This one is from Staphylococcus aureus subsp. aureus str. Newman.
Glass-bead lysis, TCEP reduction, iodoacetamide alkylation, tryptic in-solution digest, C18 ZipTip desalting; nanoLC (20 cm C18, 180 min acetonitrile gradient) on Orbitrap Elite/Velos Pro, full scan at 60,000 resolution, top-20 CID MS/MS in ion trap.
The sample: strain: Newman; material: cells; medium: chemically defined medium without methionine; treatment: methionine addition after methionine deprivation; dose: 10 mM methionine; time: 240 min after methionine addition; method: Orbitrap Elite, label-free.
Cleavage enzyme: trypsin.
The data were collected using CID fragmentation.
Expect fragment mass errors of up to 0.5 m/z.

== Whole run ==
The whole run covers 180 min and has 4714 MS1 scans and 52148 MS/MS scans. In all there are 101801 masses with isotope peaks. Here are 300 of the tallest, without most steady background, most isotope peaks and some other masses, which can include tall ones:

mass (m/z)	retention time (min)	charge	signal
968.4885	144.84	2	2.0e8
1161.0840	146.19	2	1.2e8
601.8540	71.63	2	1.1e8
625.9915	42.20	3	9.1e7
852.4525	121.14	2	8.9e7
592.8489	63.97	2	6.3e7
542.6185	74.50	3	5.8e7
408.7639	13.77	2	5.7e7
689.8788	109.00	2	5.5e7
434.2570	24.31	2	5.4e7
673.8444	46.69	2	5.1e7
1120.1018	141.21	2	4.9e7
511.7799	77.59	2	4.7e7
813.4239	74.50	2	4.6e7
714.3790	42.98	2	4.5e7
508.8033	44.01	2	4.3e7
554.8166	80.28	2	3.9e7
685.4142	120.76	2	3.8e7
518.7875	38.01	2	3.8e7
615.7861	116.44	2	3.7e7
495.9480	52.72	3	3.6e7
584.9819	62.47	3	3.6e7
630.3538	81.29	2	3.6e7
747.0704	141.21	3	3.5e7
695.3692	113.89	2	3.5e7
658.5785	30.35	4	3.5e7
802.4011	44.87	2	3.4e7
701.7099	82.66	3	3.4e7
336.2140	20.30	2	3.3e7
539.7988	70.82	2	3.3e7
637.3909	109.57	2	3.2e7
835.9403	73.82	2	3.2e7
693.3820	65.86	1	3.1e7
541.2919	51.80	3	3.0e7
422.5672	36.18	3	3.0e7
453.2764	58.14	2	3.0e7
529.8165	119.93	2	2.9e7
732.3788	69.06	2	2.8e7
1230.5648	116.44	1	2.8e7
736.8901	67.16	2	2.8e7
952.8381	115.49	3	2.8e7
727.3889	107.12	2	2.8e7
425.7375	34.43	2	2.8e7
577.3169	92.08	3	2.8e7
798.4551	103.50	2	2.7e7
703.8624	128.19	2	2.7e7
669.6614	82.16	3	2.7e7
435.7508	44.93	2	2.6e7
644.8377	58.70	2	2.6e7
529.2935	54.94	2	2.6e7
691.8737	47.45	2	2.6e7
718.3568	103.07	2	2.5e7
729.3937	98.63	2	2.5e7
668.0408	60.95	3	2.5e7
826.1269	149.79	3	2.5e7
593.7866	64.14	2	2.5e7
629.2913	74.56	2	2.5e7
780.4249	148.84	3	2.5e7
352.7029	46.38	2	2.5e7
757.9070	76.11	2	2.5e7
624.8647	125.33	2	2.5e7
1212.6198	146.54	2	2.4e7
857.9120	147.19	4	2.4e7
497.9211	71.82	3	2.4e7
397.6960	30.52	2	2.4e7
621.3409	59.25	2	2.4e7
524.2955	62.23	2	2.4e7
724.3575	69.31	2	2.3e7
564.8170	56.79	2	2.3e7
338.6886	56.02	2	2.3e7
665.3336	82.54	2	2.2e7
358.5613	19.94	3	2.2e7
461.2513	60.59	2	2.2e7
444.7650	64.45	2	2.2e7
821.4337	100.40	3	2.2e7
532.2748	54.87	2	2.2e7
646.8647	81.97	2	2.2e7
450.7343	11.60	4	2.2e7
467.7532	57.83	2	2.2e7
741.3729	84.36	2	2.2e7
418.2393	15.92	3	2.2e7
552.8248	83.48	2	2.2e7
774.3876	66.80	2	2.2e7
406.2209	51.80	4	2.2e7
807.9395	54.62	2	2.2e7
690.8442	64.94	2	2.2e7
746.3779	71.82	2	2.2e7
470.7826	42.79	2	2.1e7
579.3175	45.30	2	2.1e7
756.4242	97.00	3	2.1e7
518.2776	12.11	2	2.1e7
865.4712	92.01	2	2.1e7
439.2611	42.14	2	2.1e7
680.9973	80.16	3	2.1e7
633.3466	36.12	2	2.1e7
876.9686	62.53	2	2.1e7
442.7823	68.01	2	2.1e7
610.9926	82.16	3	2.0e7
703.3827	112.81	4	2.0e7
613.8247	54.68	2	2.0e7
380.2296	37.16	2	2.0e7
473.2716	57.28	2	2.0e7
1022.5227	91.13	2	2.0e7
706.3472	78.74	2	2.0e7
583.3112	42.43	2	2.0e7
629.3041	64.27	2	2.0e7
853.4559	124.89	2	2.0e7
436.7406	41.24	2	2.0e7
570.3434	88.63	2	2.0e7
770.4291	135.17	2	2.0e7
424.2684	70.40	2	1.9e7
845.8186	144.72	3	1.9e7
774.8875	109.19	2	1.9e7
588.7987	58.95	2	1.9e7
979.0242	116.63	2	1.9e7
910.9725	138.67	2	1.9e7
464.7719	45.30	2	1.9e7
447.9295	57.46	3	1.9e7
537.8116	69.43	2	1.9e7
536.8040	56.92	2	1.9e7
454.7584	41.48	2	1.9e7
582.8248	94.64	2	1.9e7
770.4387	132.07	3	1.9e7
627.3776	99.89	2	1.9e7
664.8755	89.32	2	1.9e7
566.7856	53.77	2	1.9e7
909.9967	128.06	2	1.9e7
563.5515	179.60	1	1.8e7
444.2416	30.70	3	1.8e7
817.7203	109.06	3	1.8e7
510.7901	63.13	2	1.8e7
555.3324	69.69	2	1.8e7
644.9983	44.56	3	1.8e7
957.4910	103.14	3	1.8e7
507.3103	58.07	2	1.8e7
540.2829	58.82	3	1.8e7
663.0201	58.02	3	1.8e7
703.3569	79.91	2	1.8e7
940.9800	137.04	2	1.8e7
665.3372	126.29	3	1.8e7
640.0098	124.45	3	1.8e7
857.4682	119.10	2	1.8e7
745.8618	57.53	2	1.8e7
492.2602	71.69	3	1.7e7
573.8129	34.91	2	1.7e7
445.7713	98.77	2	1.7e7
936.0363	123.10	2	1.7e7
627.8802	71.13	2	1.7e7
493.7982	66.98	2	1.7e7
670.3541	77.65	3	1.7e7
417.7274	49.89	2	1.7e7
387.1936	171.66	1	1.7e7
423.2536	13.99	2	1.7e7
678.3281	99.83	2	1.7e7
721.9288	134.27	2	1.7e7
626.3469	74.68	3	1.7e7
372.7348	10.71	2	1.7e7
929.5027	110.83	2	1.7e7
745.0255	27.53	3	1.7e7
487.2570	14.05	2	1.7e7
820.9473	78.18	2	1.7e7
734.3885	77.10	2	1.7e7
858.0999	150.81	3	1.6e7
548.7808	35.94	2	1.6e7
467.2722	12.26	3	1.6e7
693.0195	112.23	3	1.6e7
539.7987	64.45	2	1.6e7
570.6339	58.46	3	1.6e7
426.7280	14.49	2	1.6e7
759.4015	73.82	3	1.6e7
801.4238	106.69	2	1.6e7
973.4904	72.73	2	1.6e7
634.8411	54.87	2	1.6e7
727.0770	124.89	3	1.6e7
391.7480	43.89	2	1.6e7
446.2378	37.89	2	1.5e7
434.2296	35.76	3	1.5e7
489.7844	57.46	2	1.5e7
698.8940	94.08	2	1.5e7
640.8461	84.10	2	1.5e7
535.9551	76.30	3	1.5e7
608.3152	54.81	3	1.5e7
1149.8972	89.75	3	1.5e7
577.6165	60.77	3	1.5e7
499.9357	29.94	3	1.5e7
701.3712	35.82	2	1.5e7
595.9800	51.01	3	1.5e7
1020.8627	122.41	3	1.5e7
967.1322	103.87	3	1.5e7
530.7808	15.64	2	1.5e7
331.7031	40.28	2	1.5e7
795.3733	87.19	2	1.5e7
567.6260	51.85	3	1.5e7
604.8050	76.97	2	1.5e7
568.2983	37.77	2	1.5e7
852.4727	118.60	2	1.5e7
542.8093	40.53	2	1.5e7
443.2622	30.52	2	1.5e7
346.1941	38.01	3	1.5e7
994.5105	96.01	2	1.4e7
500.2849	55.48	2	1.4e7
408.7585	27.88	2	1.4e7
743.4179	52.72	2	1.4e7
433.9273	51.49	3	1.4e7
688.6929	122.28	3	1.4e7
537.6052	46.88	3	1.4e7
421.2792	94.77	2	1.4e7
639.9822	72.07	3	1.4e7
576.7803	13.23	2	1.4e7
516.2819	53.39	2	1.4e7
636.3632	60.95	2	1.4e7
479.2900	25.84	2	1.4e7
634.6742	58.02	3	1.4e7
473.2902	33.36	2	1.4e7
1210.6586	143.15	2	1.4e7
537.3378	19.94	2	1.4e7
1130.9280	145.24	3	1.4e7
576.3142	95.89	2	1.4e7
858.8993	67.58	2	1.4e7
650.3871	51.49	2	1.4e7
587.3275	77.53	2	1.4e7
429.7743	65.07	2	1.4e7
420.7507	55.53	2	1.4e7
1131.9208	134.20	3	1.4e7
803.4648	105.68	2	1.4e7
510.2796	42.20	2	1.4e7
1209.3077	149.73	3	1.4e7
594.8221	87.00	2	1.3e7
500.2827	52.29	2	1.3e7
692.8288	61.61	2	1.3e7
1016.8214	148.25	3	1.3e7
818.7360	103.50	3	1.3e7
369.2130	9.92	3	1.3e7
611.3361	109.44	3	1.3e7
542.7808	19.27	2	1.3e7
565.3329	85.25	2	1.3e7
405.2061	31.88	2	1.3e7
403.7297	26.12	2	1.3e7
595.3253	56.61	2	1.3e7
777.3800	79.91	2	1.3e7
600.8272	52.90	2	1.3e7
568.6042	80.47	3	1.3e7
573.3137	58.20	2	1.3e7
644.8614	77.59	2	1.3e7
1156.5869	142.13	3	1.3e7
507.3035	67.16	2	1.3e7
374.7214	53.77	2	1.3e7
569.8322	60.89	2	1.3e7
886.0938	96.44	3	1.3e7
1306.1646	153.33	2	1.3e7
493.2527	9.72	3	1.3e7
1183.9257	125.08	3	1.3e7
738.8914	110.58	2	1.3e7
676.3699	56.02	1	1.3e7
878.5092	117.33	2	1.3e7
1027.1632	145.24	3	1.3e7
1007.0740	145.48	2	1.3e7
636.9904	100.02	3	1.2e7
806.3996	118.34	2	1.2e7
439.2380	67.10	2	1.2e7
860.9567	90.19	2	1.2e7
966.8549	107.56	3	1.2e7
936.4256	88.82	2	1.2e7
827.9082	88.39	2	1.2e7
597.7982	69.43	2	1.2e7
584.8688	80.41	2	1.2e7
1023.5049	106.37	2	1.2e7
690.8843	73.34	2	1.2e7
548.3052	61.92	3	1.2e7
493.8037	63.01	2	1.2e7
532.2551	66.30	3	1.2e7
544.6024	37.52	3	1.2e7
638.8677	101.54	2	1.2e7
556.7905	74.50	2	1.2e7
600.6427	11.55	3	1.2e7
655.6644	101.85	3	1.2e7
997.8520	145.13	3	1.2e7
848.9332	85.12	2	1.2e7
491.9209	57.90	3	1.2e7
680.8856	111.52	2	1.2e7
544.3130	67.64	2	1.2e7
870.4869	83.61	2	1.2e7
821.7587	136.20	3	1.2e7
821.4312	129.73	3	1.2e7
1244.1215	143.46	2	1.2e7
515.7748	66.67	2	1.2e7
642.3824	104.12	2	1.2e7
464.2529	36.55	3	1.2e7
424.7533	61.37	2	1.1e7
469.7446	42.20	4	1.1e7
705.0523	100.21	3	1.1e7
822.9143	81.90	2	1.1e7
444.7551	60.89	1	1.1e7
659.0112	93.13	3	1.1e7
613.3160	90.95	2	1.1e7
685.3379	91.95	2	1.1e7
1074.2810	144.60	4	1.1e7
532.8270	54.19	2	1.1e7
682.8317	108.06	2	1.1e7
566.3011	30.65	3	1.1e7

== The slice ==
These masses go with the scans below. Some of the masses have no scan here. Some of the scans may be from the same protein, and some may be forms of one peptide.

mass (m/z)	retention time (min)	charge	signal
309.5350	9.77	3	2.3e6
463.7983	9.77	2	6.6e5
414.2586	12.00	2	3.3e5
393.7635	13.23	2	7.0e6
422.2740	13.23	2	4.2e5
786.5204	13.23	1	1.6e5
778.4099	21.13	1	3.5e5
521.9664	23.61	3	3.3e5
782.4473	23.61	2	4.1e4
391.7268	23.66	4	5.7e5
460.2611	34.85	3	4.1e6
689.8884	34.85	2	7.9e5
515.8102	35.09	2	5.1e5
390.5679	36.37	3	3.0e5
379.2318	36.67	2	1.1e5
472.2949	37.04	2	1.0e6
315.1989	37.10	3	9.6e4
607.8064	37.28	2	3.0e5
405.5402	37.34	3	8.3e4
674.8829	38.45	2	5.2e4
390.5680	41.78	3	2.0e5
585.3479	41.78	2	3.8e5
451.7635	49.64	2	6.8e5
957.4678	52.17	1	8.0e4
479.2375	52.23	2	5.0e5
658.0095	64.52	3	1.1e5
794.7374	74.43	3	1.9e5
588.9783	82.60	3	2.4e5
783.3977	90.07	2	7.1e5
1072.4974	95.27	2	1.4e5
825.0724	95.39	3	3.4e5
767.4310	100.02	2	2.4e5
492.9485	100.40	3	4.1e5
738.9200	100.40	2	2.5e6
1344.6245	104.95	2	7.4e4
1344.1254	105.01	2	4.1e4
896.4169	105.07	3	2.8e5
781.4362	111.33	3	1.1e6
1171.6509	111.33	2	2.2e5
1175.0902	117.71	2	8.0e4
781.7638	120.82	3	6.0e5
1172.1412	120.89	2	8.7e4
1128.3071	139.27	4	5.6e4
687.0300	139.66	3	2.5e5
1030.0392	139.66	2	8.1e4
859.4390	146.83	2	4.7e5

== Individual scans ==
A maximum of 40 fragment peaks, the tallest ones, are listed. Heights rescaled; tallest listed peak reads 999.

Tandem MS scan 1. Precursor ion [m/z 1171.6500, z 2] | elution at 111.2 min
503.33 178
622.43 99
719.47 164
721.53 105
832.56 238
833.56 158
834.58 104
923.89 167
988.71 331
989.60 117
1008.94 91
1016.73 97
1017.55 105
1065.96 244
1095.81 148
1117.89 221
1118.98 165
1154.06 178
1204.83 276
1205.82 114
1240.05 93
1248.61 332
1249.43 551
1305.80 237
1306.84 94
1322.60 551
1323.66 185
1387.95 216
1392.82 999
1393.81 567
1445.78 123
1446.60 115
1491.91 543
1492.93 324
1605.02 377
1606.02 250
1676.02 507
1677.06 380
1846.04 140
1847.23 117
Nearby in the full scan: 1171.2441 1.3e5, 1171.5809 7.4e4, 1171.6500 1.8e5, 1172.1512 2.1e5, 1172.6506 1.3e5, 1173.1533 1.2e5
Potential peptides:
  VLNGLGIALVSTSEGVITDKEAR (0.99)
Assigned peaks:
  503.33 y4
  719.47 y6
  721.53 b8-NH3
  832.56 y7
  923.89 y18^2
  988.71 y9
  989.60 y9 13C
  1008.94 y20^2
  1065.96 y21^2
  1117.89 y10
  1118.98 y10 13C
  1204.83 y11
  1205.82 y11 13C
  1305.80 y12
  1306.84 y12 13C
  1392.82 y13
  1393.81 y13 13C
  1491.91 y14
  1492.93 y14 13C
  1605.02 y15
  1676.02 y16
  1677.06 y16 13C
  1846.04 y18
  1847.23 y18 13C

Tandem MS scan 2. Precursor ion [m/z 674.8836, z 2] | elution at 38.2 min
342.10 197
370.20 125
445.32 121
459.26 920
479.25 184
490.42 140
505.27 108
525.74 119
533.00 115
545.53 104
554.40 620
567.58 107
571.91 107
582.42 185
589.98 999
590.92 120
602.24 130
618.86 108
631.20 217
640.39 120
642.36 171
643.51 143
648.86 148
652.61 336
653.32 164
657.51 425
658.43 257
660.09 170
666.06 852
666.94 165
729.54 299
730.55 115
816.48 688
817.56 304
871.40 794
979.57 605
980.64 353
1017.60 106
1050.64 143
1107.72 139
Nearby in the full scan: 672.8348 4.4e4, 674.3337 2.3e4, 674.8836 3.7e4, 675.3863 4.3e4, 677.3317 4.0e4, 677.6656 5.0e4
Potential peptides:
  GLAGAYSANVLK(+57.02)K (0.60)
  GLAGAYSANVLKK(+57.02) (0.10)
Assigned peaks under the best match:
  370.20 b5
  445.32 y3
  490.42 y8^2
  505.27 a6
  525.74 y9^2
  554.40 y10^2
  589.98 y11^2
  640.39 y5-H2O
  658.43 y5
  666.06 p-H2O^2
  729.54 y6
  730.55 y6 13C
  816.48 y7
  817.56 y7 13C
  979.57 y8
  980.64 y8 13C
  1017.60 b11
  1050.64 y9
  1107.72 y10

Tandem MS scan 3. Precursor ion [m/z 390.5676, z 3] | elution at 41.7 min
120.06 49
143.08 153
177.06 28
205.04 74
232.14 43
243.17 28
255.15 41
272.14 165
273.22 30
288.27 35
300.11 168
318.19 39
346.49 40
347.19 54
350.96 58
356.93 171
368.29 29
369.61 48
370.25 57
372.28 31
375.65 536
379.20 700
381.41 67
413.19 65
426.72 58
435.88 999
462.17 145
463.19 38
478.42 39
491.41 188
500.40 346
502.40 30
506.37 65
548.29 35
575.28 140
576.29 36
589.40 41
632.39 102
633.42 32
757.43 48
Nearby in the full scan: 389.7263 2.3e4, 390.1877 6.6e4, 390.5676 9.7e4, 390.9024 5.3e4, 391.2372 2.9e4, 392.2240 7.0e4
Potential peptides:
  (+57.02)-LELPASNIKK (0.85)
Assigned peaks:
  143.08 a1
  272.14 a2
  300.11 b2
  379.20 y7^2
  413.19 b3
  435.88 y8^2
  491.41 y9-H2O^2
  500.40 y9^2
  502.40 y4
  589.40 y5
  757.43 y7

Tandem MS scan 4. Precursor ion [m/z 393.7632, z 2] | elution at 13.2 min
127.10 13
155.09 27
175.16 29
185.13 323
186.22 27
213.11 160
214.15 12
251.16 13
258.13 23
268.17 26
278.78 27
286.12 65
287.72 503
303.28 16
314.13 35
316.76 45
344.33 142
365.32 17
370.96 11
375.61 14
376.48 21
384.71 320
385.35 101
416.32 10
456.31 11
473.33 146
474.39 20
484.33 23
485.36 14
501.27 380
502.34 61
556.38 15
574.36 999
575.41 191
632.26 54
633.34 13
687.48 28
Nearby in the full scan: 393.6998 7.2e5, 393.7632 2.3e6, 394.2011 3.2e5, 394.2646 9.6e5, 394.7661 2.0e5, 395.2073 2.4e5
Potential peptides:
  VITGLKR (0.99)
Assigned peaks:
  175.16 y1
  185.13 a2
  213.11 b2
  278.78 y5-H2O^2
  287.72 y5^2
  314.13 b3
  344.33 y6^2
  384.71 p-H2O^2
  416.32 y3
  473.33 y4
  474.39 y4 13C
  484.33 b5
  574.36 y5
  575.41 y5 13C
  687.48 y6

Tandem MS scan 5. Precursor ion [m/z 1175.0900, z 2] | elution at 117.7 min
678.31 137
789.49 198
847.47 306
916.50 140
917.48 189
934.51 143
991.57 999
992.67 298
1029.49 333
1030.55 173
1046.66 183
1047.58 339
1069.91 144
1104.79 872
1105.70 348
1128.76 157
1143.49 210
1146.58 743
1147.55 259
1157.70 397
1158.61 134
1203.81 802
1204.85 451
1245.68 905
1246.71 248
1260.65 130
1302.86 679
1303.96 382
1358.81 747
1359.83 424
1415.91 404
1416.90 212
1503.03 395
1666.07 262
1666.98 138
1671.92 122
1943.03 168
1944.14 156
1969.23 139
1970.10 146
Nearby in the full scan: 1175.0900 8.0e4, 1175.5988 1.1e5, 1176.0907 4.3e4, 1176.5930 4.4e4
Potential peptides:
  HQDSSEYSIVVLGQQGVDFLK (0.99)
Assigned peaks:
  789.49 y7-NH3
  847.47 b7
  916.50 b8-H2O
  917.48 b8-NH3
  934.51 b8
  991.57 y9
  992.67 y9 13C
  1029.49 b9-H2O
  1047.58 b9
  1104.79 y10
  1105.70 y10 13C
  1128.76 b10-H2O
  1146.58 b10
  1147.55 b10 13C
  1203.81 y11
  1204.85 y11 13C
  1245.68 b11
  1246.71 b11 13C
  1302.86 y12
  1303.96 y12 13C
  1358.81 b12
  1359.83 b12 13C
  1415.91 y13
  1416.90 y13 13C
  1503.03 y14
  1666.07 y15
  1666.98 y15 13C
  1671.92 b15
  1943.03 b18
  1944.14 b18 13C
  1969.23 y18
  1970.10 y18 13C

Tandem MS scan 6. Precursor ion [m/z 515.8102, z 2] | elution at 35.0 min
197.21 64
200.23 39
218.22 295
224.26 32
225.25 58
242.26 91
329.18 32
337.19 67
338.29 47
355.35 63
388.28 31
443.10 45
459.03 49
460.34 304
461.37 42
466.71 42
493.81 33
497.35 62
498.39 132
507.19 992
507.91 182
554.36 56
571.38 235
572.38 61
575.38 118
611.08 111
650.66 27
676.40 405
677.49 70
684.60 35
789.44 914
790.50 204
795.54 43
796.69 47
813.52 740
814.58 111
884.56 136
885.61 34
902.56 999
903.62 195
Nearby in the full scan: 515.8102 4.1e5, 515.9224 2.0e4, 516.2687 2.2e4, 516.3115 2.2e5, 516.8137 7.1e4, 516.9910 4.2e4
Potential peptides:
  KLITDIEAK (0.99)
Assigned peaks:
  200.23 y2-H2O
  218.22 y2
  224.26 b2-H2O
  225.25 b2-NH3
  242.26 b2
  329.18 y3-H2O
  337.19 b3-H2O
  355.35 b3
  460.34 y4
  461.37 y4 13C
  507.19 p-H2O^2
  554.36 b5-NH3
  571.38 b5
  572.38 b5 13C
  575.38 y5
  676.40 y6
  677.49 y6 13C
  684.60 b6
  789.44 y7
  790.50 y7 13C
  795.54 b7-H2O
  813.52 b7
  814.58 b7 13C
  884.56 b8
  902.56 y8
  903.62 y8 13C

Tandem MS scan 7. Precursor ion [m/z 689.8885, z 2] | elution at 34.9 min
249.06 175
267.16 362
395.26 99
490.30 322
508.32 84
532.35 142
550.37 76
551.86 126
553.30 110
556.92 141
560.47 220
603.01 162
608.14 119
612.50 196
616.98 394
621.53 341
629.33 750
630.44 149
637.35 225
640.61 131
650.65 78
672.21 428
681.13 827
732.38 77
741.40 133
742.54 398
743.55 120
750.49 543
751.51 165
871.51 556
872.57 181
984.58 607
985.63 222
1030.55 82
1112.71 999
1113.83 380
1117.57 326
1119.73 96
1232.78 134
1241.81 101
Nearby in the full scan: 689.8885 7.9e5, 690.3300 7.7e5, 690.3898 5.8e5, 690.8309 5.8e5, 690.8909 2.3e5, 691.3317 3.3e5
Potential peptides:
  HEKLELPASNIK (0.99)
Assigned peaks:
  249.06 b2-H2O
  267.16 b2
  395.26 b3
  490.30 b4-H2O
  508.32 b4
  532.35 y5
  556.92 y10^2
  560.47 b10^2
  612.50 y11-H2O^2 or y6-NH3
  616.98 b11^2
  621.53 y11^2
  629.33 y6
  630.44 y6 13C
  637.35 b5
  681.13 p-H2O^2
  732.38 b6-H2O
  742.54 y7
  743.55 y7 13C
  750.49 b6
  751.51 b6 13C
  871.51 y8
  872.57 y8 13C
  984.58 y9
  985.63 y9 13C
  1112.71 y10
  1113.83 y10 13C
  1119.73 b10
  1232.78 b11
  1241.81 y11

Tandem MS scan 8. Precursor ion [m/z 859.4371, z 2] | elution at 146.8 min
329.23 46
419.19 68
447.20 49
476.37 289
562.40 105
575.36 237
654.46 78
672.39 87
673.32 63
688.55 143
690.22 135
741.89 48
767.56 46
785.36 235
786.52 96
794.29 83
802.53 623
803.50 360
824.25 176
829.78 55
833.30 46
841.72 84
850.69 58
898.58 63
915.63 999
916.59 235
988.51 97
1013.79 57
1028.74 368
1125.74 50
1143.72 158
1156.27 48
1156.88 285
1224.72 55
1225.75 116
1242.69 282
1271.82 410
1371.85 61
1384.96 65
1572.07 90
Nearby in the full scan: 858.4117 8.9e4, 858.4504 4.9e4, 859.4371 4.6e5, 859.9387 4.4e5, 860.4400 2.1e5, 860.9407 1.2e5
Potential peptides:
  MSDLDQILNLVEEAK (0.99)
Assigned peaks:
  329.23 y3-H2O
  419.19 a4
  447.20 b4
  476.37 y4
  562.40 b5
  575.36 y5
  672.39 b6-H2O
  688.55 y6
  690.22 b6
  794.29 y14^2
  802.53 y7
  850.69 p-H2O^2
  915.63 y8
  916.59 b8
  1028.74 y9
  1125.74 b10-H2O
  1143.72 b10
  1156.88 y10
  1224.72 b11-H2O
  1225.75 b11-NH3
  1242.69 b11
  1271.82 y11
  1371.85 b12
  1384.96 y12
  1572.07 b14

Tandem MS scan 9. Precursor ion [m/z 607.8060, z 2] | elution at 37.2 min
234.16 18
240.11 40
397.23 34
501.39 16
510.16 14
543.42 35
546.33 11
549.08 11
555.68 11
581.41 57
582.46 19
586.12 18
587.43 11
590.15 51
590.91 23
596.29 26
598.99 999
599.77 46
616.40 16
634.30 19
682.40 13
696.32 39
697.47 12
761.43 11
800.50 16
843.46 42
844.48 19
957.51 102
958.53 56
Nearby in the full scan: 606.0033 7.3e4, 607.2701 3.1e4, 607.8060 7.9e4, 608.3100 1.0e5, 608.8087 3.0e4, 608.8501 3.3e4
Potential peptides:
  EKNFDALYSK (0.99)
Assigned peaks:
  234.16 y2
  240.11 b2-H2O
  397.23 y3
  543.42 y9^2
  581.41 y5
  582.46 y5 13C
  598.99 p-H2O^2
  634.30 b5
  696.32 y6
  697.47 y6 13C
  843.46 y7
  844.48 y7 13C
  957.51 y8
  958.53 y8 13C

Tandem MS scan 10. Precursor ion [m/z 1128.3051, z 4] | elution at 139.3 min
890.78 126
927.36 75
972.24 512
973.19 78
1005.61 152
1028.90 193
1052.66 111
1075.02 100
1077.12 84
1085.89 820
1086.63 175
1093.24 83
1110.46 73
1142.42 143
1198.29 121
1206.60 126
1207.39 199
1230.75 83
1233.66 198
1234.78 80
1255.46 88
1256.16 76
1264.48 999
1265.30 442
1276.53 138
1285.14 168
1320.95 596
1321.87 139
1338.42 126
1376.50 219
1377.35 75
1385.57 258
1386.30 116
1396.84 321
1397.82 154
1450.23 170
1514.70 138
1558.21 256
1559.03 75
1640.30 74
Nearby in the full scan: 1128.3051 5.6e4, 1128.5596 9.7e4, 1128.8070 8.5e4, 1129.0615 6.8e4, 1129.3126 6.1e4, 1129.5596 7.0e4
Potential peptides:
  SVQALANHAIDLYSEEEIDELNIYYSHYVSVLENKPTSR (0.90)
Assigned peaks:
  890.78 y15^2
  972.24 y16^2
  1005.61 b10
  1028.90 y17^2
  1085.89 y18^2
  1142.42 y19^2
  1206.60 y20^2
  1230.75 y31^3
  1233.66 b12
  1234.78 b12 13C
  1264.48 y21^2
  1320.95 y22^2
  1338.42 y34^3
  1385.57 y23^2
  1396.84 b13
  1397.82 b13 13C
  1514.70 y25^2
  1558.21 y26^2

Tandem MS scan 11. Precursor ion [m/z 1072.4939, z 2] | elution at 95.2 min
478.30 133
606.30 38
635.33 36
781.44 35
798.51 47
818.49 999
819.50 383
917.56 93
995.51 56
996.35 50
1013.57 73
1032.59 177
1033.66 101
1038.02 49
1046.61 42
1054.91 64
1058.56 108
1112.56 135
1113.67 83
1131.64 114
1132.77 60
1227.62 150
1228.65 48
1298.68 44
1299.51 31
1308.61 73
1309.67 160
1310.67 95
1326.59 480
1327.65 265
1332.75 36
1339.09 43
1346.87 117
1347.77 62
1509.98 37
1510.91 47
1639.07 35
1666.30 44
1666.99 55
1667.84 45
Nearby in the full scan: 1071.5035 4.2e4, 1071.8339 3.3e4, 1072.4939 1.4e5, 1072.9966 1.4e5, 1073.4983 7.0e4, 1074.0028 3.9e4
Potential peptides:
  (+57.02)-GYDIEYSQVDVPDQPSFK (0.65)
Assigned peaks:
  478.30 y4
  606.30 y5
  635.33 b5
  781.44 b6-NH3
  798.51 b6
  818.49 y7
  819.50 y7 13C
  917.56 y8
  995.51 b8-H2O
  1013.57 b8
  1032.59 y9
  1033.66 y9 13C
  1112.56 b9
  1131.64 y10
  1132.77 y10 13C
  1227.62 b10
  1228.65 b10 13C
  1298.68 a11
  1308.61 b11-H2O
  1309.67 b11-NH3
  1310.67 b11-NH3 13C
  1326.59 b11
  1327.65 b11 13C
  1346.87 y12
  1347.77 y12 13C
  1666.99 b14
  1667.84 b14 13C

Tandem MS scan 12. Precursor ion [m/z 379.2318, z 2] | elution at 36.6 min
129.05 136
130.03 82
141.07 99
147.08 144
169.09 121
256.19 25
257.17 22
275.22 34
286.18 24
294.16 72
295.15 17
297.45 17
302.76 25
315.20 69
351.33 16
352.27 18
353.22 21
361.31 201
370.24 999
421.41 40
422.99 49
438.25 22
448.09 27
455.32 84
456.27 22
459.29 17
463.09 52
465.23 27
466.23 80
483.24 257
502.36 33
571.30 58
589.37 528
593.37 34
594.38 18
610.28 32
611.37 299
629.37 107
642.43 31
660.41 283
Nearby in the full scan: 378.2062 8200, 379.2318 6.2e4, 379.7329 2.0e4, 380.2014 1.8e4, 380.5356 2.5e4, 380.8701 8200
Potential peptides:
  PASNIKK (0.99)
Assigned peaks:
  129.05 y1-H2O
  141.07 a2
  147.08 y1
  169.09 b2
  256.19 b3
  275.22 y2
  353.22 b4-NH3
  465.23 b5-H2O
  466.23 b5-NH3
  483.24 b5
  502.36 y4
  571.30 y5-H2O
  589.37 y5
  593.37 b6-H2O
  611.37 b6
  642.43 y6-H2O
  660.41 y6

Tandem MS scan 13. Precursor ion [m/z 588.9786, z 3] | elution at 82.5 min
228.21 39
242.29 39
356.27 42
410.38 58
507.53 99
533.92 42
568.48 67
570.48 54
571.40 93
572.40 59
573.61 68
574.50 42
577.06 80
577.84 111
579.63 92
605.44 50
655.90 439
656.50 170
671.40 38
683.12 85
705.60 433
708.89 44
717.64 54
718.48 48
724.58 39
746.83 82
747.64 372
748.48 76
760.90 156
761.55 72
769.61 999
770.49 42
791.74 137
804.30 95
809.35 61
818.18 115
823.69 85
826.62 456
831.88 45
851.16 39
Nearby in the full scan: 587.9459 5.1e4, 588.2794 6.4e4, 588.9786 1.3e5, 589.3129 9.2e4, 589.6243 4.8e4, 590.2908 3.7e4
Potential peptides:
  LNQVMLYVDDVEKAK (0.99)
Assigned peaks:
  228.21 b2
  356.27 b3
  533.92 y9^2
  655.90 y11^2
  705.60 y12^2
  769.61 y13^2
  804.30 y7
  826.62 y14^2

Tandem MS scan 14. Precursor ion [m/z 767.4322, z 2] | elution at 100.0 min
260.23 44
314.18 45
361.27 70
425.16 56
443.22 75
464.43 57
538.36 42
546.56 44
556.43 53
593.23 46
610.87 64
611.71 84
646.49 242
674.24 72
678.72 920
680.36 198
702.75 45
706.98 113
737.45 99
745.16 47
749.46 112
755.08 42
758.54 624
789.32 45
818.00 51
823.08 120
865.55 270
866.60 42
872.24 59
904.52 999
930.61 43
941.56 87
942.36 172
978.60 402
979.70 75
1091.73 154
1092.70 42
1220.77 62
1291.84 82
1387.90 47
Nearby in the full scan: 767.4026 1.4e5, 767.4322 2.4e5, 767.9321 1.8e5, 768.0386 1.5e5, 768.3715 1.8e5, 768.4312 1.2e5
Potential peptides:
  EIAEILK(+57.02)SEGFIK (0.75)
Assigned peaks:
  260.23 y2
  314.18 b3
  425.16 b4-H2O
  443.22 b4
  464.43 y4
  538.36 b5-H2O
  546.56 y9^2
  556.43 b5
  610.87 y10^2
  646.49 y11^2
  680.36 y6
  758.54 p-H2O^2
  865.55 y7
  866.60 y7 13C
  941.56 b8
  978.60 y8
  979.70 y8 13C
  1091.73 y9
  1092.70 y9 13C
  1220.77 y10
  1291.84 y11

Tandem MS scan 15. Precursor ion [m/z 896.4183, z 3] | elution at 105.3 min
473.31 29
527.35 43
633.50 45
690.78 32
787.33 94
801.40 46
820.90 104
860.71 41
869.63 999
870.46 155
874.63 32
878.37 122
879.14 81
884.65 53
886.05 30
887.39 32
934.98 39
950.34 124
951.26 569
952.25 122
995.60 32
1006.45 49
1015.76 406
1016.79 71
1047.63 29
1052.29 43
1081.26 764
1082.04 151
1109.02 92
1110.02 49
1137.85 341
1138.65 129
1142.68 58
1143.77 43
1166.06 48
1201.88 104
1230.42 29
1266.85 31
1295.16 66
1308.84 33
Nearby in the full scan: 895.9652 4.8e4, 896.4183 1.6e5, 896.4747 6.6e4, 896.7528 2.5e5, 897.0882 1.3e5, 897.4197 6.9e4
Potential peptides:
  VGEQLMEYPPYDKGEPFYAYYK (0.99)
Assigned peaks:
  473.31 y3
  633.50 y10^2
  690.78 y11^2
  787.33 b7
  820.90 y13^2
  869.63 y14^2
  950.34 b8
  951.26 y7 or y15^2
  1006.45 y16-H2O^2
  1015.76 y16^2
  1047.63 b9
  1081.26 y17^2
  1137.85 y18^2
  1201.88 y19^2

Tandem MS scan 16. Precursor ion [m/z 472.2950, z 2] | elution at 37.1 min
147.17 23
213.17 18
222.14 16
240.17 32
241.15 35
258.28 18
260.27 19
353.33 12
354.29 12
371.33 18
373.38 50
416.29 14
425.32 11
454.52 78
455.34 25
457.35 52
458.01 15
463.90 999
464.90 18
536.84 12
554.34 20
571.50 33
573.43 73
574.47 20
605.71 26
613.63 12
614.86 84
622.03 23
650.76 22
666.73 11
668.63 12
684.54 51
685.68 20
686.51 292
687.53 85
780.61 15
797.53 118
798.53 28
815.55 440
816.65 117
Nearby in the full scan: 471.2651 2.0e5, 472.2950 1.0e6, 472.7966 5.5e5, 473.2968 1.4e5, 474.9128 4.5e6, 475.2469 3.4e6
Potential peptides:
  KEIAEILK (0.99)
Assigned peaks:
  147.17 y1
  240.17 b2-H2O
  241.15 b2-NH3
  260.27 y2
  373.38 y3
  571.50 b5
  573.43 y5
  574.47 y5 13C
  684.54 b6
  685.68 b6 13C
  686.51 y6
  687.53 y6 13C
  797.53 b7
  815.55 y7
  816.65 y7 13C

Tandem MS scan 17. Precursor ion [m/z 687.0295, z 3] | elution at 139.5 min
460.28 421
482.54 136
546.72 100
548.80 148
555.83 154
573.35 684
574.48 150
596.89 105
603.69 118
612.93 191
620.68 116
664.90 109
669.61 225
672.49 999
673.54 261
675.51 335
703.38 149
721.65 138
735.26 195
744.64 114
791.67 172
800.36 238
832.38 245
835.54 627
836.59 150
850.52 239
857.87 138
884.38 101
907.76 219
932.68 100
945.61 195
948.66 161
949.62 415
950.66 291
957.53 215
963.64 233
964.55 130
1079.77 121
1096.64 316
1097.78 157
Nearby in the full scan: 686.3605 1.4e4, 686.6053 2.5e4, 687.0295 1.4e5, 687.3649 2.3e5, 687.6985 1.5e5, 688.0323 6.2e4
Potential peptides:
  EYKGAATELFNYVIDVVK (0.99)
Assigned peaks:
  460.28 y4
  482.54 b9^2
  548.80 y9^2
  555.83 b10^2
  573.35 y5
  574.48 y5 13C
  612.93 b11^2
  672.49 y6
  673.54 y6 13C
  703.38 b7-H2O
  791.67 y14^2 or b14-H2O^2
  800.36 b14^2
  835.54 y7
  836.59 y7 13C
  850.52 b8
  857.87 b15^2
  884.38 y16^2
  907.76 b16^2
  949.62 y8
  950.66 y8 13C
  963.64 b9
  964.55 b9 13C
  1096.64 y9
  1097.78 y9 13C

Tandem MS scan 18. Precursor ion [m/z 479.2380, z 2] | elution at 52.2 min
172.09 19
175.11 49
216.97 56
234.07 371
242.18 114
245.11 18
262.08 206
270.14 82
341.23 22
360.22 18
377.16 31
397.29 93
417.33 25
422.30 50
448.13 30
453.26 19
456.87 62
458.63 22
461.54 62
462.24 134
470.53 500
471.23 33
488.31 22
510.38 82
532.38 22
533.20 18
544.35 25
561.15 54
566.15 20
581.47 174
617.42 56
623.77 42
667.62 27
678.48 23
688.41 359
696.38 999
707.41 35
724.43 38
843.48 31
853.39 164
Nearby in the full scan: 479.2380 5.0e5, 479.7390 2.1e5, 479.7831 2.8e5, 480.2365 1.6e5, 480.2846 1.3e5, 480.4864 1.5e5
Against scan 9, the neutral mass is about 257.14 Da lighter. Shared peaks include that scan's y3, y5, y6 and y7. Shifted by that mass: scan 9's b5 to 377.16 (b3 here).
Potential peptides:
  NFDALYSK (0.99)
Assigned peaks:
  234.07 y2 or a2
  245.11 b2-NH3
  262.08 b2
  360.22 b3-NH3
  377.16 b3
  397.29 y3
  422.30 y7^2
  448.13 b4
  470.53 p-H2O^2
  510.38 y4
  544.35 b5-NH3
  561.15 b5
  581.47 y5
  678.48 y6-H2O
  696.38 y6
  707.41 b6-NH3
  724.43 b6
  843.48 y7

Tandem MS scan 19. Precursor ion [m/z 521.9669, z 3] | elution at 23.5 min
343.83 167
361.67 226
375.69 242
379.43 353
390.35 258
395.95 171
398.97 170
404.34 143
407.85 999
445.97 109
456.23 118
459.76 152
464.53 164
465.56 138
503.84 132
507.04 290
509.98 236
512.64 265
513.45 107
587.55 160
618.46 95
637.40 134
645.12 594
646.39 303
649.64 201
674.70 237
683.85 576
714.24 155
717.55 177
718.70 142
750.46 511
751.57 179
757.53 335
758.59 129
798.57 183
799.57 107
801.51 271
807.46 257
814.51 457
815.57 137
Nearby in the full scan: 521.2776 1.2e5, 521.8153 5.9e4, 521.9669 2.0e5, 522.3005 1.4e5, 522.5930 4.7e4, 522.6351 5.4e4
Relative to scan 7, this peptide measures about 185.12 Da heavier. Shared peaks include that scan's b5 and b6. Shifted by that mass, divided by the ion's charge: that scan's y5 to 717.55 (y6 here), y6 to 814.51 (y7 here), y10^2 to 649.64 (y11^2 here), y11^2 to 714.24 (y12^2 here).
Potential peptides:
  HEKLELPASNIK(+57.02)K (0.55)
Assigned peaks:
  375.69 b6^2
  407.85 y7^2
  459.76 b8^2
  464.53 y8^2
  637.40 b5
  646.39 y5
  649.64 y11^2
  714.24 y12^2
  717.55 y6
  750.46 b6
  751.57 b6 13C
  814.51 y7
  815.57 y7 13C

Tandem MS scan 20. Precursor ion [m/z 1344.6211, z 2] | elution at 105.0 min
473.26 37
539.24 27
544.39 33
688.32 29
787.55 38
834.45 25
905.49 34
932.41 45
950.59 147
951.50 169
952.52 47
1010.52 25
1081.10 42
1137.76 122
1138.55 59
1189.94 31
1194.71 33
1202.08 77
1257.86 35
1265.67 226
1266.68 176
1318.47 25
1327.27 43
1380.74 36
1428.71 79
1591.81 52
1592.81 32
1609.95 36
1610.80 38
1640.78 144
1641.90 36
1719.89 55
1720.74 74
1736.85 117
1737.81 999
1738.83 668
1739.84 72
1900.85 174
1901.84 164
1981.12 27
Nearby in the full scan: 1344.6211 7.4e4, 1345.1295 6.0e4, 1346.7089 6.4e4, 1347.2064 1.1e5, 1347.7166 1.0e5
Potential peptides:
  VGEQLMEYPPYDKGEPFYAYYK via the M+1 peak (0.99)
Assigned peaks:
  473.26 y3
  544.39 y4
  787.55 b7
  932.41 b8-H2O
  950.59 b8
  951.50 y7
  952.52 y7 13C
  1081.10 y17^2
  1137.76 y18^2 or y9
  1265.67 y10
  1266.68 y10 13C
  1380.74 y11
  1640.78 y13
  1641.90 y13 13C
  1720.74 y14-NH3
  1736.85 b15
  1737.81 y14
  1738.83 y14 13C
  1900.85 y15
  1901.84 y15 13C
  1981.12 b17

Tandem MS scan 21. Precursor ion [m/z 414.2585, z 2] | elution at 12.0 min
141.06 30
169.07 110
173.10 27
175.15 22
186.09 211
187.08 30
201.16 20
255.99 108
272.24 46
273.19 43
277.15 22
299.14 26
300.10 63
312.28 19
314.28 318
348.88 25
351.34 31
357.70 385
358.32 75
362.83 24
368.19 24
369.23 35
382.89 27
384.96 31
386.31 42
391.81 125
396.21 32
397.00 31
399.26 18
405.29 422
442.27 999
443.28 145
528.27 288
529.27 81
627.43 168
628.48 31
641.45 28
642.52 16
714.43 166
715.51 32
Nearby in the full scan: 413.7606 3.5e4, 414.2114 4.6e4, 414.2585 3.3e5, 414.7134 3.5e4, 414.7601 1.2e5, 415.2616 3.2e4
Potential peptides:
  ISK(+57.02)PGLR (0.90)
Assigned peaks:
  173.10 a2
  175.15 y1
  201.16 b2
  314.28 y5^2
  357.70 y6^2
  358.32 a3
  368.19 b3-H2O
  369.23 b3-NH3
  386.31 b3
  405.29 p-H2O^2
  442.27 y4
  443.28 y4 13C
  627.43 y5
  628.48 y5 13C
  714.43 y6
  715.51 y6 13C

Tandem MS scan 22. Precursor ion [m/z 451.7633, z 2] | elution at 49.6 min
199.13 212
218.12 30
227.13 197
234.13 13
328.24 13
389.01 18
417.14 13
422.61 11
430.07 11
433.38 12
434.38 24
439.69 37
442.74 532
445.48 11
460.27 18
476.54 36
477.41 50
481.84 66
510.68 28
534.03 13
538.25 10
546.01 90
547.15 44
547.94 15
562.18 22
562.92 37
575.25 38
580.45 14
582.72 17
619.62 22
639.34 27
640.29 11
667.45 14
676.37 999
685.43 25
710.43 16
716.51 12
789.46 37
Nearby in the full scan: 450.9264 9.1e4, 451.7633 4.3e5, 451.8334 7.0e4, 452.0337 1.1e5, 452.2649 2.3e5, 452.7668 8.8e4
Relative to scan 6, the neutral mass is about 128.09 Da lighter. Recurring here: scan 6's y2, y5, y6 and y7. Moved by the same mass: that scan's b3 to 227.13 (b2 here), b7 to 685.43 (b6 here).
Potential peptides:
  LITDIEAK (0.99)
Assigned peaks:
  199.13 a2
  218.12 y2
  227.13 b2
  442.74 p-H2O^2
  575.25 y5
  676.37 y6
  685.43 b6
  789.46 y7

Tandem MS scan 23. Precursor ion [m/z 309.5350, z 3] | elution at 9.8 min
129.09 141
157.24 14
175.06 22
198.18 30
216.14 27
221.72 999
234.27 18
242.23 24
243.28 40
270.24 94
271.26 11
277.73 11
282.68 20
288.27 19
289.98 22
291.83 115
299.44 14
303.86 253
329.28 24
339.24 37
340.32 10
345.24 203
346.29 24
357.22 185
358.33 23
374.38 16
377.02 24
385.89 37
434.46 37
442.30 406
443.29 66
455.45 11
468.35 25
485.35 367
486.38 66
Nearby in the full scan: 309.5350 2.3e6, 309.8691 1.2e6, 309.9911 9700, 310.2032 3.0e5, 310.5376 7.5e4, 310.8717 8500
Relative to scan 21, the neutral mass is about 99.08 Da heavier. Recurring here: scan 21's y1 and y4. Moved by the same mass: that scan's b3 to 485.35 (b4 here).
Potential peptides:
  RISKPGLR (0.99)
Assigned peaks:
  129.09 a1
  175.06 y1
  221.72 y4^2
  242.23 a2
  243.28 b4^2
  270.24 b2
  291.83 b5^2
  303.86 p-H2O^3
  339.24 b3-H2O
  345.24 y3
  357.22 b3
  358.33 b3 13C
  385.89 y7^2
  442.30 y4
  443.29 y4 13C
  468.35 b4-NH3
  485.35 b4
  486.38 b4 13C

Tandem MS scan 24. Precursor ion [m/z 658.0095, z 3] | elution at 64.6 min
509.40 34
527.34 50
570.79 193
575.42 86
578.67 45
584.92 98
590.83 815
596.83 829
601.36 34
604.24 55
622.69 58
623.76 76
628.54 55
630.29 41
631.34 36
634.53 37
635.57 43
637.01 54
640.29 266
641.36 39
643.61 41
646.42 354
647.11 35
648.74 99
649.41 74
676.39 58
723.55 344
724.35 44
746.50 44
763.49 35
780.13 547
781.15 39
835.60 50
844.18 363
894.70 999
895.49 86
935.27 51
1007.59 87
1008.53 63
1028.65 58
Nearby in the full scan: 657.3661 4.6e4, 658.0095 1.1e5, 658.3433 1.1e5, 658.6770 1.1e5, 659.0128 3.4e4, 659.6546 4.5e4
Potential peptides: none found

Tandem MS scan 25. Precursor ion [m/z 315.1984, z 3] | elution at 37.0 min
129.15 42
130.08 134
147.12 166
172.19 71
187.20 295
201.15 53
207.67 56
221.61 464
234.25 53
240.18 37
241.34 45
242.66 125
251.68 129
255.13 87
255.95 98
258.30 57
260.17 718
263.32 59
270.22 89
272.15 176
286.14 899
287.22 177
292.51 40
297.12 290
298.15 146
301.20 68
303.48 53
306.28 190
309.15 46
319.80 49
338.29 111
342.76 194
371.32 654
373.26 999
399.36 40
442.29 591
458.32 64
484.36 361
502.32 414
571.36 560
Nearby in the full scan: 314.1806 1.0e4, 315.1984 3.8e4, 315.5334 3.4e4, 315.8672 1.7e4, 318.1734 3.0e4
Same neutral mass as scan 16, at another charge and at about the same time. Recurring here: that scan's b5, y1, y2 and y3.
Potential peptides:
  KEIAEILK (0.99)
Assigned peaks:
  129.15 y1-H2O
  147.12 y1
  187.20 y3^2
  221.61 b4^2
  240.18 b2-H2O
  242.66 y4-H2O^2
  251.68 y4^2
  260.17 y2
  286.14 b5^2
  342.76 b6^2
  371.32 b3
  373.26 y3
  442.29 b4
  502.32 y4
  571.36 b5

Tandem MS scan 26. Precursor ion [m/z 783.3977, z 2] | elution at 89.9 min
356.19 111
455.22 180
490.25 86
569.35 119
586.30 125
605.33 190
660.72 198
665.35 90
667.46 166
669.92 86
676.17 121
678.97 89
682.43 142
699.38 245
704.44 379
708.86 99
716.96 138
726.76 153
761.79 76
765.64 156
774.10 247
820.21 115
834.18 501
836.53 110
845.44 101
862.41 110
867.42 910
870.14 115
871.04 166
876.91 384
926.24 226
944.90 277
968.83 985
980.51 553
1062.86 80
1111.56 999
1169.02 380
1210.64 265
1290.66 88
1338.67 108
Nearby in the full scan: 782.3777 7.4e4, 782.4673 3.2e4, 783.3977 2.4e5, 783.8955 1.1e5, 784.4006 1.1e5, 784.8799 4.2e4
Relative to scan 13, the neutral mass is about 199.13 Da lighter. The peaks in common include that scan's b3. Shifted by that mass, divided by the ion's charge: scan 13's y7 to 605.33 (y5 here), y13^2 to 669.92 (y11^2 here).
Potential peptides:
  LNQVMLYVDDVEK (0.99)
Assigned peaks:
  356.19 b3
  455.22 b4
  490.25 y4
  569.35 b5-NH3
  586.30 b5
  605.33 y5
  669.92 y11^2
  682.43 b6-NH3
  699.38 b6
  704.44 y6
  845.44 b7-NH3
  862.41 b7
  867.42 y7
  980.51 y8
  1111.56 y9
  1210.64 y10
  1290.66 b11
  1338.67 y11

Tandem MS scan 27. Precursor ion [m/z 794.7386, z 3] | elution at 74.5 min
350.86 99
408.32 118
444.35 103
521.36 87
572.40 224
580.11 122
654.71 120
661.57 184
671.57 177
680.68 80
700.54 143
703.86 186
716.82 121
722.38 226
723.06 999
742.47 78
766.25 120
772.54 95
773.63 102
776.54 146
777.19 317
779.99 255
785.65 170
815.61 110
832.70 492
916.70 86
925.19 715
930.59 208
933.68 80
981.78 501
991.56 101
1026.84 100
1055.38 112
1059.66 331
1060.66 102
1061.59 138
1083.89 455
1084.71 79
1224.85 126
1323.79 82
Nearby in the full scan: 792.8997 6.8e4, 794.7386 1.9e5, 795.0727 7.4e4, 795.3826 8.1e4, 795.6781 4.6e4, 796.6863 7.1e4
Potential peptides:
  SEGFIK(+57.02)NVEYVEDDKQGVLR (0.55)
  SEGFIKNVE(+57.02)YVEDDKQGVLR (0.15)
Assigned peaks under the best match:
  350.86 y6^2
  408.32 y7^2 or b7-H2O^2
  444.35 y4
  572.40 y5
  580.11 y10^2
  654.71 y16^3
  661.57 y11^2
  700.54 y6
  703.86 y17^3
  723.06 y18^3
  815.61 y7
  832.70 y14^2
  925.19 y15^2
  930.59 y8
  981.78 y16^2
  1055.38 y17^2
  1059.66 y9
  1060.66 y9 13C
  1061.59 b9
  1083.89 y18^2
  1323.79 b11

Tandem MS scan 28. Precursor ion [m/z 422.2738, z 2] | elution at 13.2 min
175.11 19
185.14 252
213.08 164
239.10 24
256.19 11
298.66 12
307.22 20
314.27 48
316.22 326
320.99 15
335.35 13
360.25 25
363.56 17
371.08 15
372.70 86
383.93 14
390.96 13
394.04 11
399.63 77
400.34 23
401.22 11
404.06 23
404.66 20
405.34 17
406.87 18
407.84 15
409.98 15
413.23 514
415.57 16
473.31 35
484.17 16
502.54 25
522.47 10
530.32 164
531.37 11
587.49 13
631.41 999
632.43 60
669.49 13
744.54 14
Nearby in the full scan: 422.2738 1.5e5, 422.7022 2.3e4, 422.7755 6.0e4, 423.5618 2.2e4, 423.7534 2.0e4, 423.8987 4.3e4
Against scan 4, this peptide measures about 57.02 Da heavier. Recurring here: that scan's b2 and b3. Moved by the same mass, divided by the ion's charge: scan 4's y3 to 473.31, y4 to 530.32, y5 to 631.41, y5^2 to 316.22, y6^2 to 372.70.
Potential peptides:
  VITGLK(+57.02)R (0.90)
Assigned peaks:
  185.14 a2
  213.08 b2
  307.22 y5-H2O^2
  314.27 b3
  316.22 y5^2
  360.25 y2
  372.70 y6^2
  413.23 p-H2O^2
  473.31 y3
  530.32 y4
  531.37 y4 13C
  631.41 y5
  632.43 y5 13C

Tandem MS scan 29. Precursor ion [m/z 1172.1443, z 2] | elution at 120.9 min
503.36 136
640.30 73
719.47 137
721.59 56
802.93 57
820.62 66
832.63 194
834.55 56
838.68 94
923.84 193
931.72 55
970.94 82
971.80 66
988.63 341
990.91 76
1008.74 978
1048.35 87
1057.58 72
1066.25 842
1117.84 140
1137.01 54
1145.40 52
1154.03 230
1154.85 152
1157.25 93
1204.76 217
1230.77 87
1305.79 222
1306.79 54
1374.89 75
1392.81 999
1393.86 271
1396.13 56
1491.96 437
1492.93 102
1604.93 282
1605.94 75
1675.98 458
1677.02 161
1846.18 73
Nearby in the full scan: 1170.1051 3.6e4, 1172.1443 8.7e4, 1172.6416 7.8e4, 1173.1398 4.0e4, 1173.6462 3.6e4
Compared with scan 1, this peptide measures about 0.99 Da heavier. The peaks in common include scan 1's y12, y13, y14, y15, y16, y18, y20^2 and y21^2.
Potential peptides:
  VLN(+0.98)GLGIALVSTSEGVITDKEAR (0.95)
Assigned peaks:
  503.36 y4
  719.47 y6
  721.59 b8-H2O
  802.93 y15^2
  832.63 y7
  834.55 b9-H2O
  838.68 y16^2
  923.84 y18^2 or a10
  931.72 y8
  988.63 y9
  1008.74 y20^2
  1066.25 y21^2
  1117.84 y10
  1204.76 y11
  1305.79 y12
  1306.79 y12 13C
  1374.89 y13-H2O
  1392.81 y13
  1393.86 y13 13C
  1491.96 y14
  1492.93 y14 13C
  1604.93 y15
  1605.94 y15 13C
  1675.98 y16
  1677.02 y16 13C
  1846.18 y18

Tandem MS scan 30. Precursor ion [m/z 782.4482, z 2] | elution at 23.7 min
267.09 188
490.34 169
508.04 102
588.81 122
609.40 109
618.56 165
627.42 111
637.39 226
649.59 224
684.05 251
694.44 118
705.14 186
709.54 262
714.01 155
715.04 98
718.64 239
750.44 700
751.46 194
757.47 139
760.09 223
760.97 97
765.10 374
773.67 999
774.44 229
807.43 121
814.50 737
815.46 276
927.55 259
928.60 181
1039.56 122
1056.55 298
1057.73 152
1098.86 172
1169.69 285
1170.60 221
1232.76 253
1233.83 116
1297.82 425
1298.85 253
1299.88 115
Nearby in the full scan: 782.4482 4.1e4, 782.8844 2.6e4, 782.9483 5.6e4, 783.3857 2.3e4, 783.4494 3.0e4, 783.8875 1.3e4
Relative to scan 7, the neutral mass is about 185.12 Da heavier. Shared peaks include that scan's b2, b5, b6 and b11. Moved by the same mass, divided by the ion's charge: that scan's b11^2 to 709.54 (b12^2 here), y6 to 814.50 (y7 here), y7 to 927.55 (y8 here), y8 to 1056.55 (y9 here), y9 to 1169.69 (y10 here).
Potential peptides:
  HEKLELPASNIK(+57.02)K (0.70)
Assigned peaks:
  267.09 b2
  490.34 b4-H2O
  609.40 a5
  637.39 b5
  649.59 y11^2
  709.54 b12^2
  714.01 y12^2
  750.44 b6
  751.46 b6 13C
  773.67 p-H2O^2
  814.50 y7
  815.46 y7 13C
  927.55 y8
  928.60 y8 13C
  1039.56 y9-NH3
  1056.55 y9
  1057.73 y9 13C
  1169.69 y10
  1170.60 y10 13C
  1232.76 b11
  1233.83 b11 13C
  1297.82 y11
  1298.85 y11 13C

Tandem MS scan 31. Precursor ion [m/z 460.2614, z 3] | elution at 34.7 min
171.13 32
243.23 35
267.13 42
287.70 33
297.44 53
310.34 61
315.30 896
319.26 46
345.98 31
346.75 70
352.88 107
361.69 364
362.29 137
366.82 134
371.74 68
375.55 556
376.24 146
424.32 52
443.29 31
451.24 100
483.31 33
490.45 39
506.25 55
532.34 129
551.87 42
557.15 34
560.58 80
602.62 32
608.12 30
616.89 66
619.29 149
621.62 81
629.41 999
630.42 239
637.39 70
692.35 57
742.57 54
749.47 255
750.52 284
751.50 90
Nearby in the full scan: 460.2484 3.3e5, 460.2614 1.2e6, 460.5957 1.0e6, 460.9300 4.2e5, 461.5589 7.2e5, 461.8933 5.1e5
Same neutral mass as scan 7, in a different charge state and at about the same time. The peaks in common include that scan's b5, b6, b10^2, b11^2, y5, y6, y7 and y11^2.
Potential peptides:
  HEKLELPASNIK (0.99)
Assigned peaks:
  243.23 y2-NH3
  267.13 b2
  315.30 y6^2
  319.26 b5^2
  366.82 b6-H2O^2
  375.55 b6^2
  424.32 b7^2
  443.29 y4-H2O
  532.34 y5
  560.58 b10^2
  616.89 b11^2
  619.29 b5-H2O
  621.62 y11^2
  629.41 y6
  630.42 y6 13C
  637.39 b5
  742.57 y7
  750.52 b6
  751.50 b6 13C

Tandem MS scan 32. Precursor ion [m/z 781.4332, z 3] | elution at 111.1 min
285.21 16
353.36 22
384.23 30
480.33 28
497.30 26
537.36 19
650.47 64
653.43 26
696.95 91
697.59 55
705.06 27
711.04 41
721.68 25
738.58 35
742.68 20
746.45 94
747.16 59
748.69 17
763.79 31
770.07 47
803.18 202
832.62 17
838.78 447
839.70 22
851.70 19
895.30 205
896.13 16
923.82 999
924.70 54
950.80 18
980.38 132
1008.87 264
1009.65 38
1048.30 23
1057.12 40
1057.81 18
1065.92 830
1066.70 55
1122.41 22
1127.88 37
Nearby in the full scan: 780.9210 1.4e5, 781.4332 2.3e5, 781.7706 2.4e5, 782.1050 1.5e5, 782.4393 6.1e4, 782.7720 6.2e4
The same neutral mass as scan 1, at another charge and at about the same time. The peaks in common include that scan's y18^2, y20^2 and y21^2.
Potential peptides:
  VLNGLGIALVSTSEGVITDKEAR (0.99)
Assigned peaks:
  384.23 b4
  480.33 b5-NH3
  497.30 b5
  650.47 b7-NH3
  653.43 y12^2
  696.95 y13^2
  738.58 b8
  746.45 y14^2
  803.18 y15^2
  838.78 y16^2
  895.30 y17^2
  923.82 y18^2
  980.38 y19^2
  1008.87 y20^2
  1065.92 y21^2
  1122.41 y22^2

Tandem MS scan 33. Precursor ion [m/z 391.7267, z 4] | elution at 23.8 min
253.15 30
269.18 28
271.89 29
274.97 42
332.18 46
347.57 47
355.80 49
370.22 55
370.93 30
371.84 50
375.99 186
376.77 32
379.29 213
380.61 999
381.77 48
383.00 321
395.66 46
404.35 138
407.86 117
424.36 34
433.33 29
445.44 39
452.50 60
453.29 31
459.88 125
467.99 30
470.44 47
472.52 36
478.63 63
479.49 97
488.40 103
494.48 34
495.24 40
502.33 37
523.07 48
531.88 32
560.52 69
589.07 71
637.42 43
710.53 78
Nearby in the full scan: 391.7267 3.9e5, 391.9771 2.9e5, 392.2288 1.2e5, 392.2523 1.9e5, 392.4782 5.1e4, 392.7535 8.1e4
Potential peptides:
  (+57.02)-HEKLELPASNIKK (0.45)
  H(+57.02)EKLELPASNIKK (0.10)
  HEK(+57.02)LELPASNIKK (0.05)
Assigned peaks under the best match:
  274.97 y2
  379.29 y7^2
  404.35 b6^2
  479.49 b8-H2O^2 or b8-NH3^2
  488.40 b8^2

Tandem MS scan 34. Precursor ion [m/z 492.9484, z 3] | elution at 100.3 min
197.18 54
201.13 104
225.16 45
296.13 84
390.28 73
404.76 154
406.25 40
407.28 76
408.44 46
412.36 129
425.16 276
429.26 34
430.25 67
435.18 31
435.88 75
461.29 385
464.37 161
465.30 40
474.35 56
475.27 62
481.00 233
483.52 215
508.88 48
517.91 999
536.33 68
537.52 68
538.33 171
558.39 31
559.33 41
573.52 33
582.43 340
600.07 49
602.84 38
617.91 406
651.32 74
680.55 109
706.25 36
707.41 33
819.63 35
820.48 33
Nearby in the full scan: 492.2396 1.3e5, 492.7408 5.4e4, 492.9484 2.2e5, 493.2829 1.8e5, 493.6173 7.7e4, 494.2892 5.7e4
Potential peptides:
  EIAEILKSEGFIK (0.99)
Assigned peaks:
  225.16 b2-H2O
  296.13 b3-H2O
  404.76 y7^2
  407.28 y3
  412.36 y11^3
  425.16 b4-H2O
  461.29 y8^2
  464.37 y4
  465.30 y4 13C
  517.91 y9^2
  538.33 b5-H2O
  582.43 y10^2
  617.91 y11^2
  680.55 y6

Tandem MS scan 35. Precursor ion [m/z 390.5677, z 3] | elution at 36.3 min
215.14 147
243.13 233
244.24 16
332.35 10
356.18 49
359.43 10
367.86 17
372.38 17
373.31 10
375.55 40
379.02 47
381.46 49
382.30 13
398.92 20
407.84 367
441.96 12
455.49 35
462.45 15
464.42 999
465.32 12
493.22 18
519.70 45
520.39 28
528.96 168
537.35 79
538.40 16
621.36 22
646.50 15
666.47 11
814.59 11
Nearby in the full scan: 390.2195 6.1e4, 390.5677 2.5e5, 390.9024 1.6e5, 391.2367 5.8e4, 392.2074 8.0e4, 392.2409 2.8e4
Potential peptides:
  LELPASNIK(+57.02)K (0.65)
  LELPASNIKK(+57.02) (0.05)
Assigned peaks under the best match:
  215.14 a2
  243.13 b2
  356.18 b3
  398.92 y7-H2O^2
  407.84 y7^2
  455.49 y8-H2O^2
  464.42 y8^2
  519.70 y9-H2O^2
  528.96 y9^2

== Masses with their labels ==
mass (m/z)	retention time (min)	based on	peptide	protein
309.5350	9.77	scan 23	RISKPGLR	rpsH
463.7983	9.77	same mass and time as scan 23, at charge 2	RISKPGLR	rpsH
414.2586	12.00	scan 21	ISK(+57.02)PGLR	rpsH
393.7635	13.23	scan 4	VITGLKR	rpsH
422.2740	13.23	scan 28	VITGLK(+57.02)R	rpsH
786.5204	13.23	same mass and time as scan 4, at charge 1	VITGLKR	rpsH
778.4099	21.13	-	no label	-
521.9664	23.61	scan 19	HEKLELPASNIK(+57.02)K (uncertain)	rpsH, if the peptide is right
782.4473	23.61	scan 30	HEKLELPASNIK(+57.02)K (uncertain)	rpsH, if the peptide is right
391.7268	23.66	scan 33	(+57.02)-HEKLELPASNIKK (only a guess)	rpsH, if the peptide is right
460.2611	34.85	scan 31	HEKLELPASNIK	rpsH
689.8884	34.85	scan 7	HEKLELPASNIK	rpsH
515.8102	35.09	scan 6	KLITDIEAK	atpG
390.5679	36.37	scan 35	LELPASNIK(+57.02)K (uncertain)	rpsH, if the peptide is right
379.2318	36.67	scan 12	PASNIKK	rpsH
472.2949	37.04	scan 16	KEIAEILK	rpsH
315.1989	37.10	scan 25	KEIAEILK	rpsH
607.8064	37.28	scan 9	EKNFDALYSK	Glyoxalase family protein (A0A0H3K8N6)
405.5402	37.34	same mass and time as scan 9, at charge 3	EKNFDALYSK	Glyoxalase family protein (A0A0H3K8N6)
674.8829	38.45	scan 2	GLAGAYSANVLK(+57.02)K (uncertain)	atpG, if the peptide is right
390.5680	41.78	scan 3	(+57.02)-LELPASNIKK	rpsH
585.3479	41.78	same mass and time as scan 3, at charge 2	(+57.02)-LELPASNIKK	rpsH
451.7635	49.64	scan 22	LITDIEAK	atpG
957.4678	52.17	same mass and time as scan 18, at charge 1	NFDALYSK	Glyoxalase family protein (A0A0H3K8N6)
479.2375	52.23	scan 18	NFDALYSK	Glyoxalase family protein (A0A0H3K8N6)
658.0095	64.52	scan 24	no label	-
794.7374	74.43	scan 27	SEGFIK(+57.02)NVEYVEDDKQGVLR (uncertain)	rpsH, if the peptide is right
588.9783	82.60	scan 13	LNQVMLYVDDVEKAK	Glyoxalase family protein (A0A0H3K8N6)
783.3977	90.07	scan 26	LNQVMLYVDDVEK	Glyoxalase family protein (A0A0H3K8N6)
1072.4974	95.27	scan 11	(+57.02)-GYDIEYSQVDVPDQPSFK (uncertain)	atpG, if the peptide is right
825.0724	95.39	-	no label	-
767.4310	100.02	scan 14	EIAEILK(+57.02)SEGFIK (uncertain)	rpsH, if the peptide is right
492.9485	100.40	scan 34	EIAEILKSEGFIK	rpsH
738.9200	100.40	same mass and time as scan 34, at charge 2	EIAEILKSEGFIK	rpsH
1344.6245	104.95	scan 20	VGEQLMEYPPYDKGEPFYAYYK via the M+1 peak	Acetyltransferase, GNAT family protein (A0A0H3KGF0)
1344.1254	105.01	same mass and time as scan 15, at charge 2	VGEQLMEYPPYDKGEPFYAYYK	Acetyltransferase, GNAT family protein (A0A0H3KGF0)
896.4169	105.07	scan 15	VGEQLMEYPPYDKGEPFYAYYK	Acetyltransferase, GNAT family protein (A0A0H3KGF0)
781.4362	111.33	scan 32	VLNGLGIALVSTSEGVITDKEAR	rpsH
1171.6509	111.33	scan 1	VLNGLGIALVSTSEGVITDKEAR	rpsH
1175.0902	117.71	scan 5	HQDSSEYSIVVLGQQGVDFLK	atpG
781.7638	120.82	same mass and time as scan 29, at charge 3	VLN(+0.98)GLGIALVSTSEGVITDKEAR	rpsH
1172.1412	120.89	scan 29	VLN(+0.98)GLGIALVSTSEGVITDKEAR	rpsH
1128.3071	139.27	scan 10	SVQALANHAIDLYSEEEIDELNIYYSHYVSVLENKPTSR	atpG
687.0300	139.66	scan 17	EYKGAATELFNYVIDVVK	Acetyltransferase, GNAT family protein (A0A0H3KGF0)
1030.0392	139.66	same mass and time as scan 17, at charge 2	EYKGAATELFNYVIDVVK	Acetyltransferase, GNAT family protein (A0A0H3KGF0)
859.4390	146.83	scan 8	MSDLDQILNLVEEAK	Acetyltransferase, GNAT family protein (A0A0H3KGF0)

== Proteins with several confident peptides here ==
- Scans 1, 3, 4, 7, 12, 16, 21, 23, 25, 28, 29, 31, 32 and 34: 9 peptides of Small ribosomal subunit protein uS8 (rpsH, A6QJ78). These scans cover residues 22-47, 73-86 and 97-119 of its 132 residues. Scans 14, 19, 27, 30, 33 and 35 may belong here too.
- Scans 5, 6, 10 and 22: 4 peptides of ATP synthase gamma chain (atpG, A6QIU8). These scans cover residues 98-127 and 148-186 of its 288 residues. Scans 2 and 11 may belong here too.
- Scans 8, 15, 17 and 20: 3 peptides of Acetyltransferase, GNAT family protein (NWMN_1331, A0A0H3KGF0). These scans cover residues 7-21, 97-114 and 144-165 of its 169 residues.
- Scans 9, 13, 18 and 26: 4 peptides of Glyoxalase family protein (NWMN_1416, A0A0H3K8N6). These scans cover residues 4-18 and 80-89 of its 123 residues.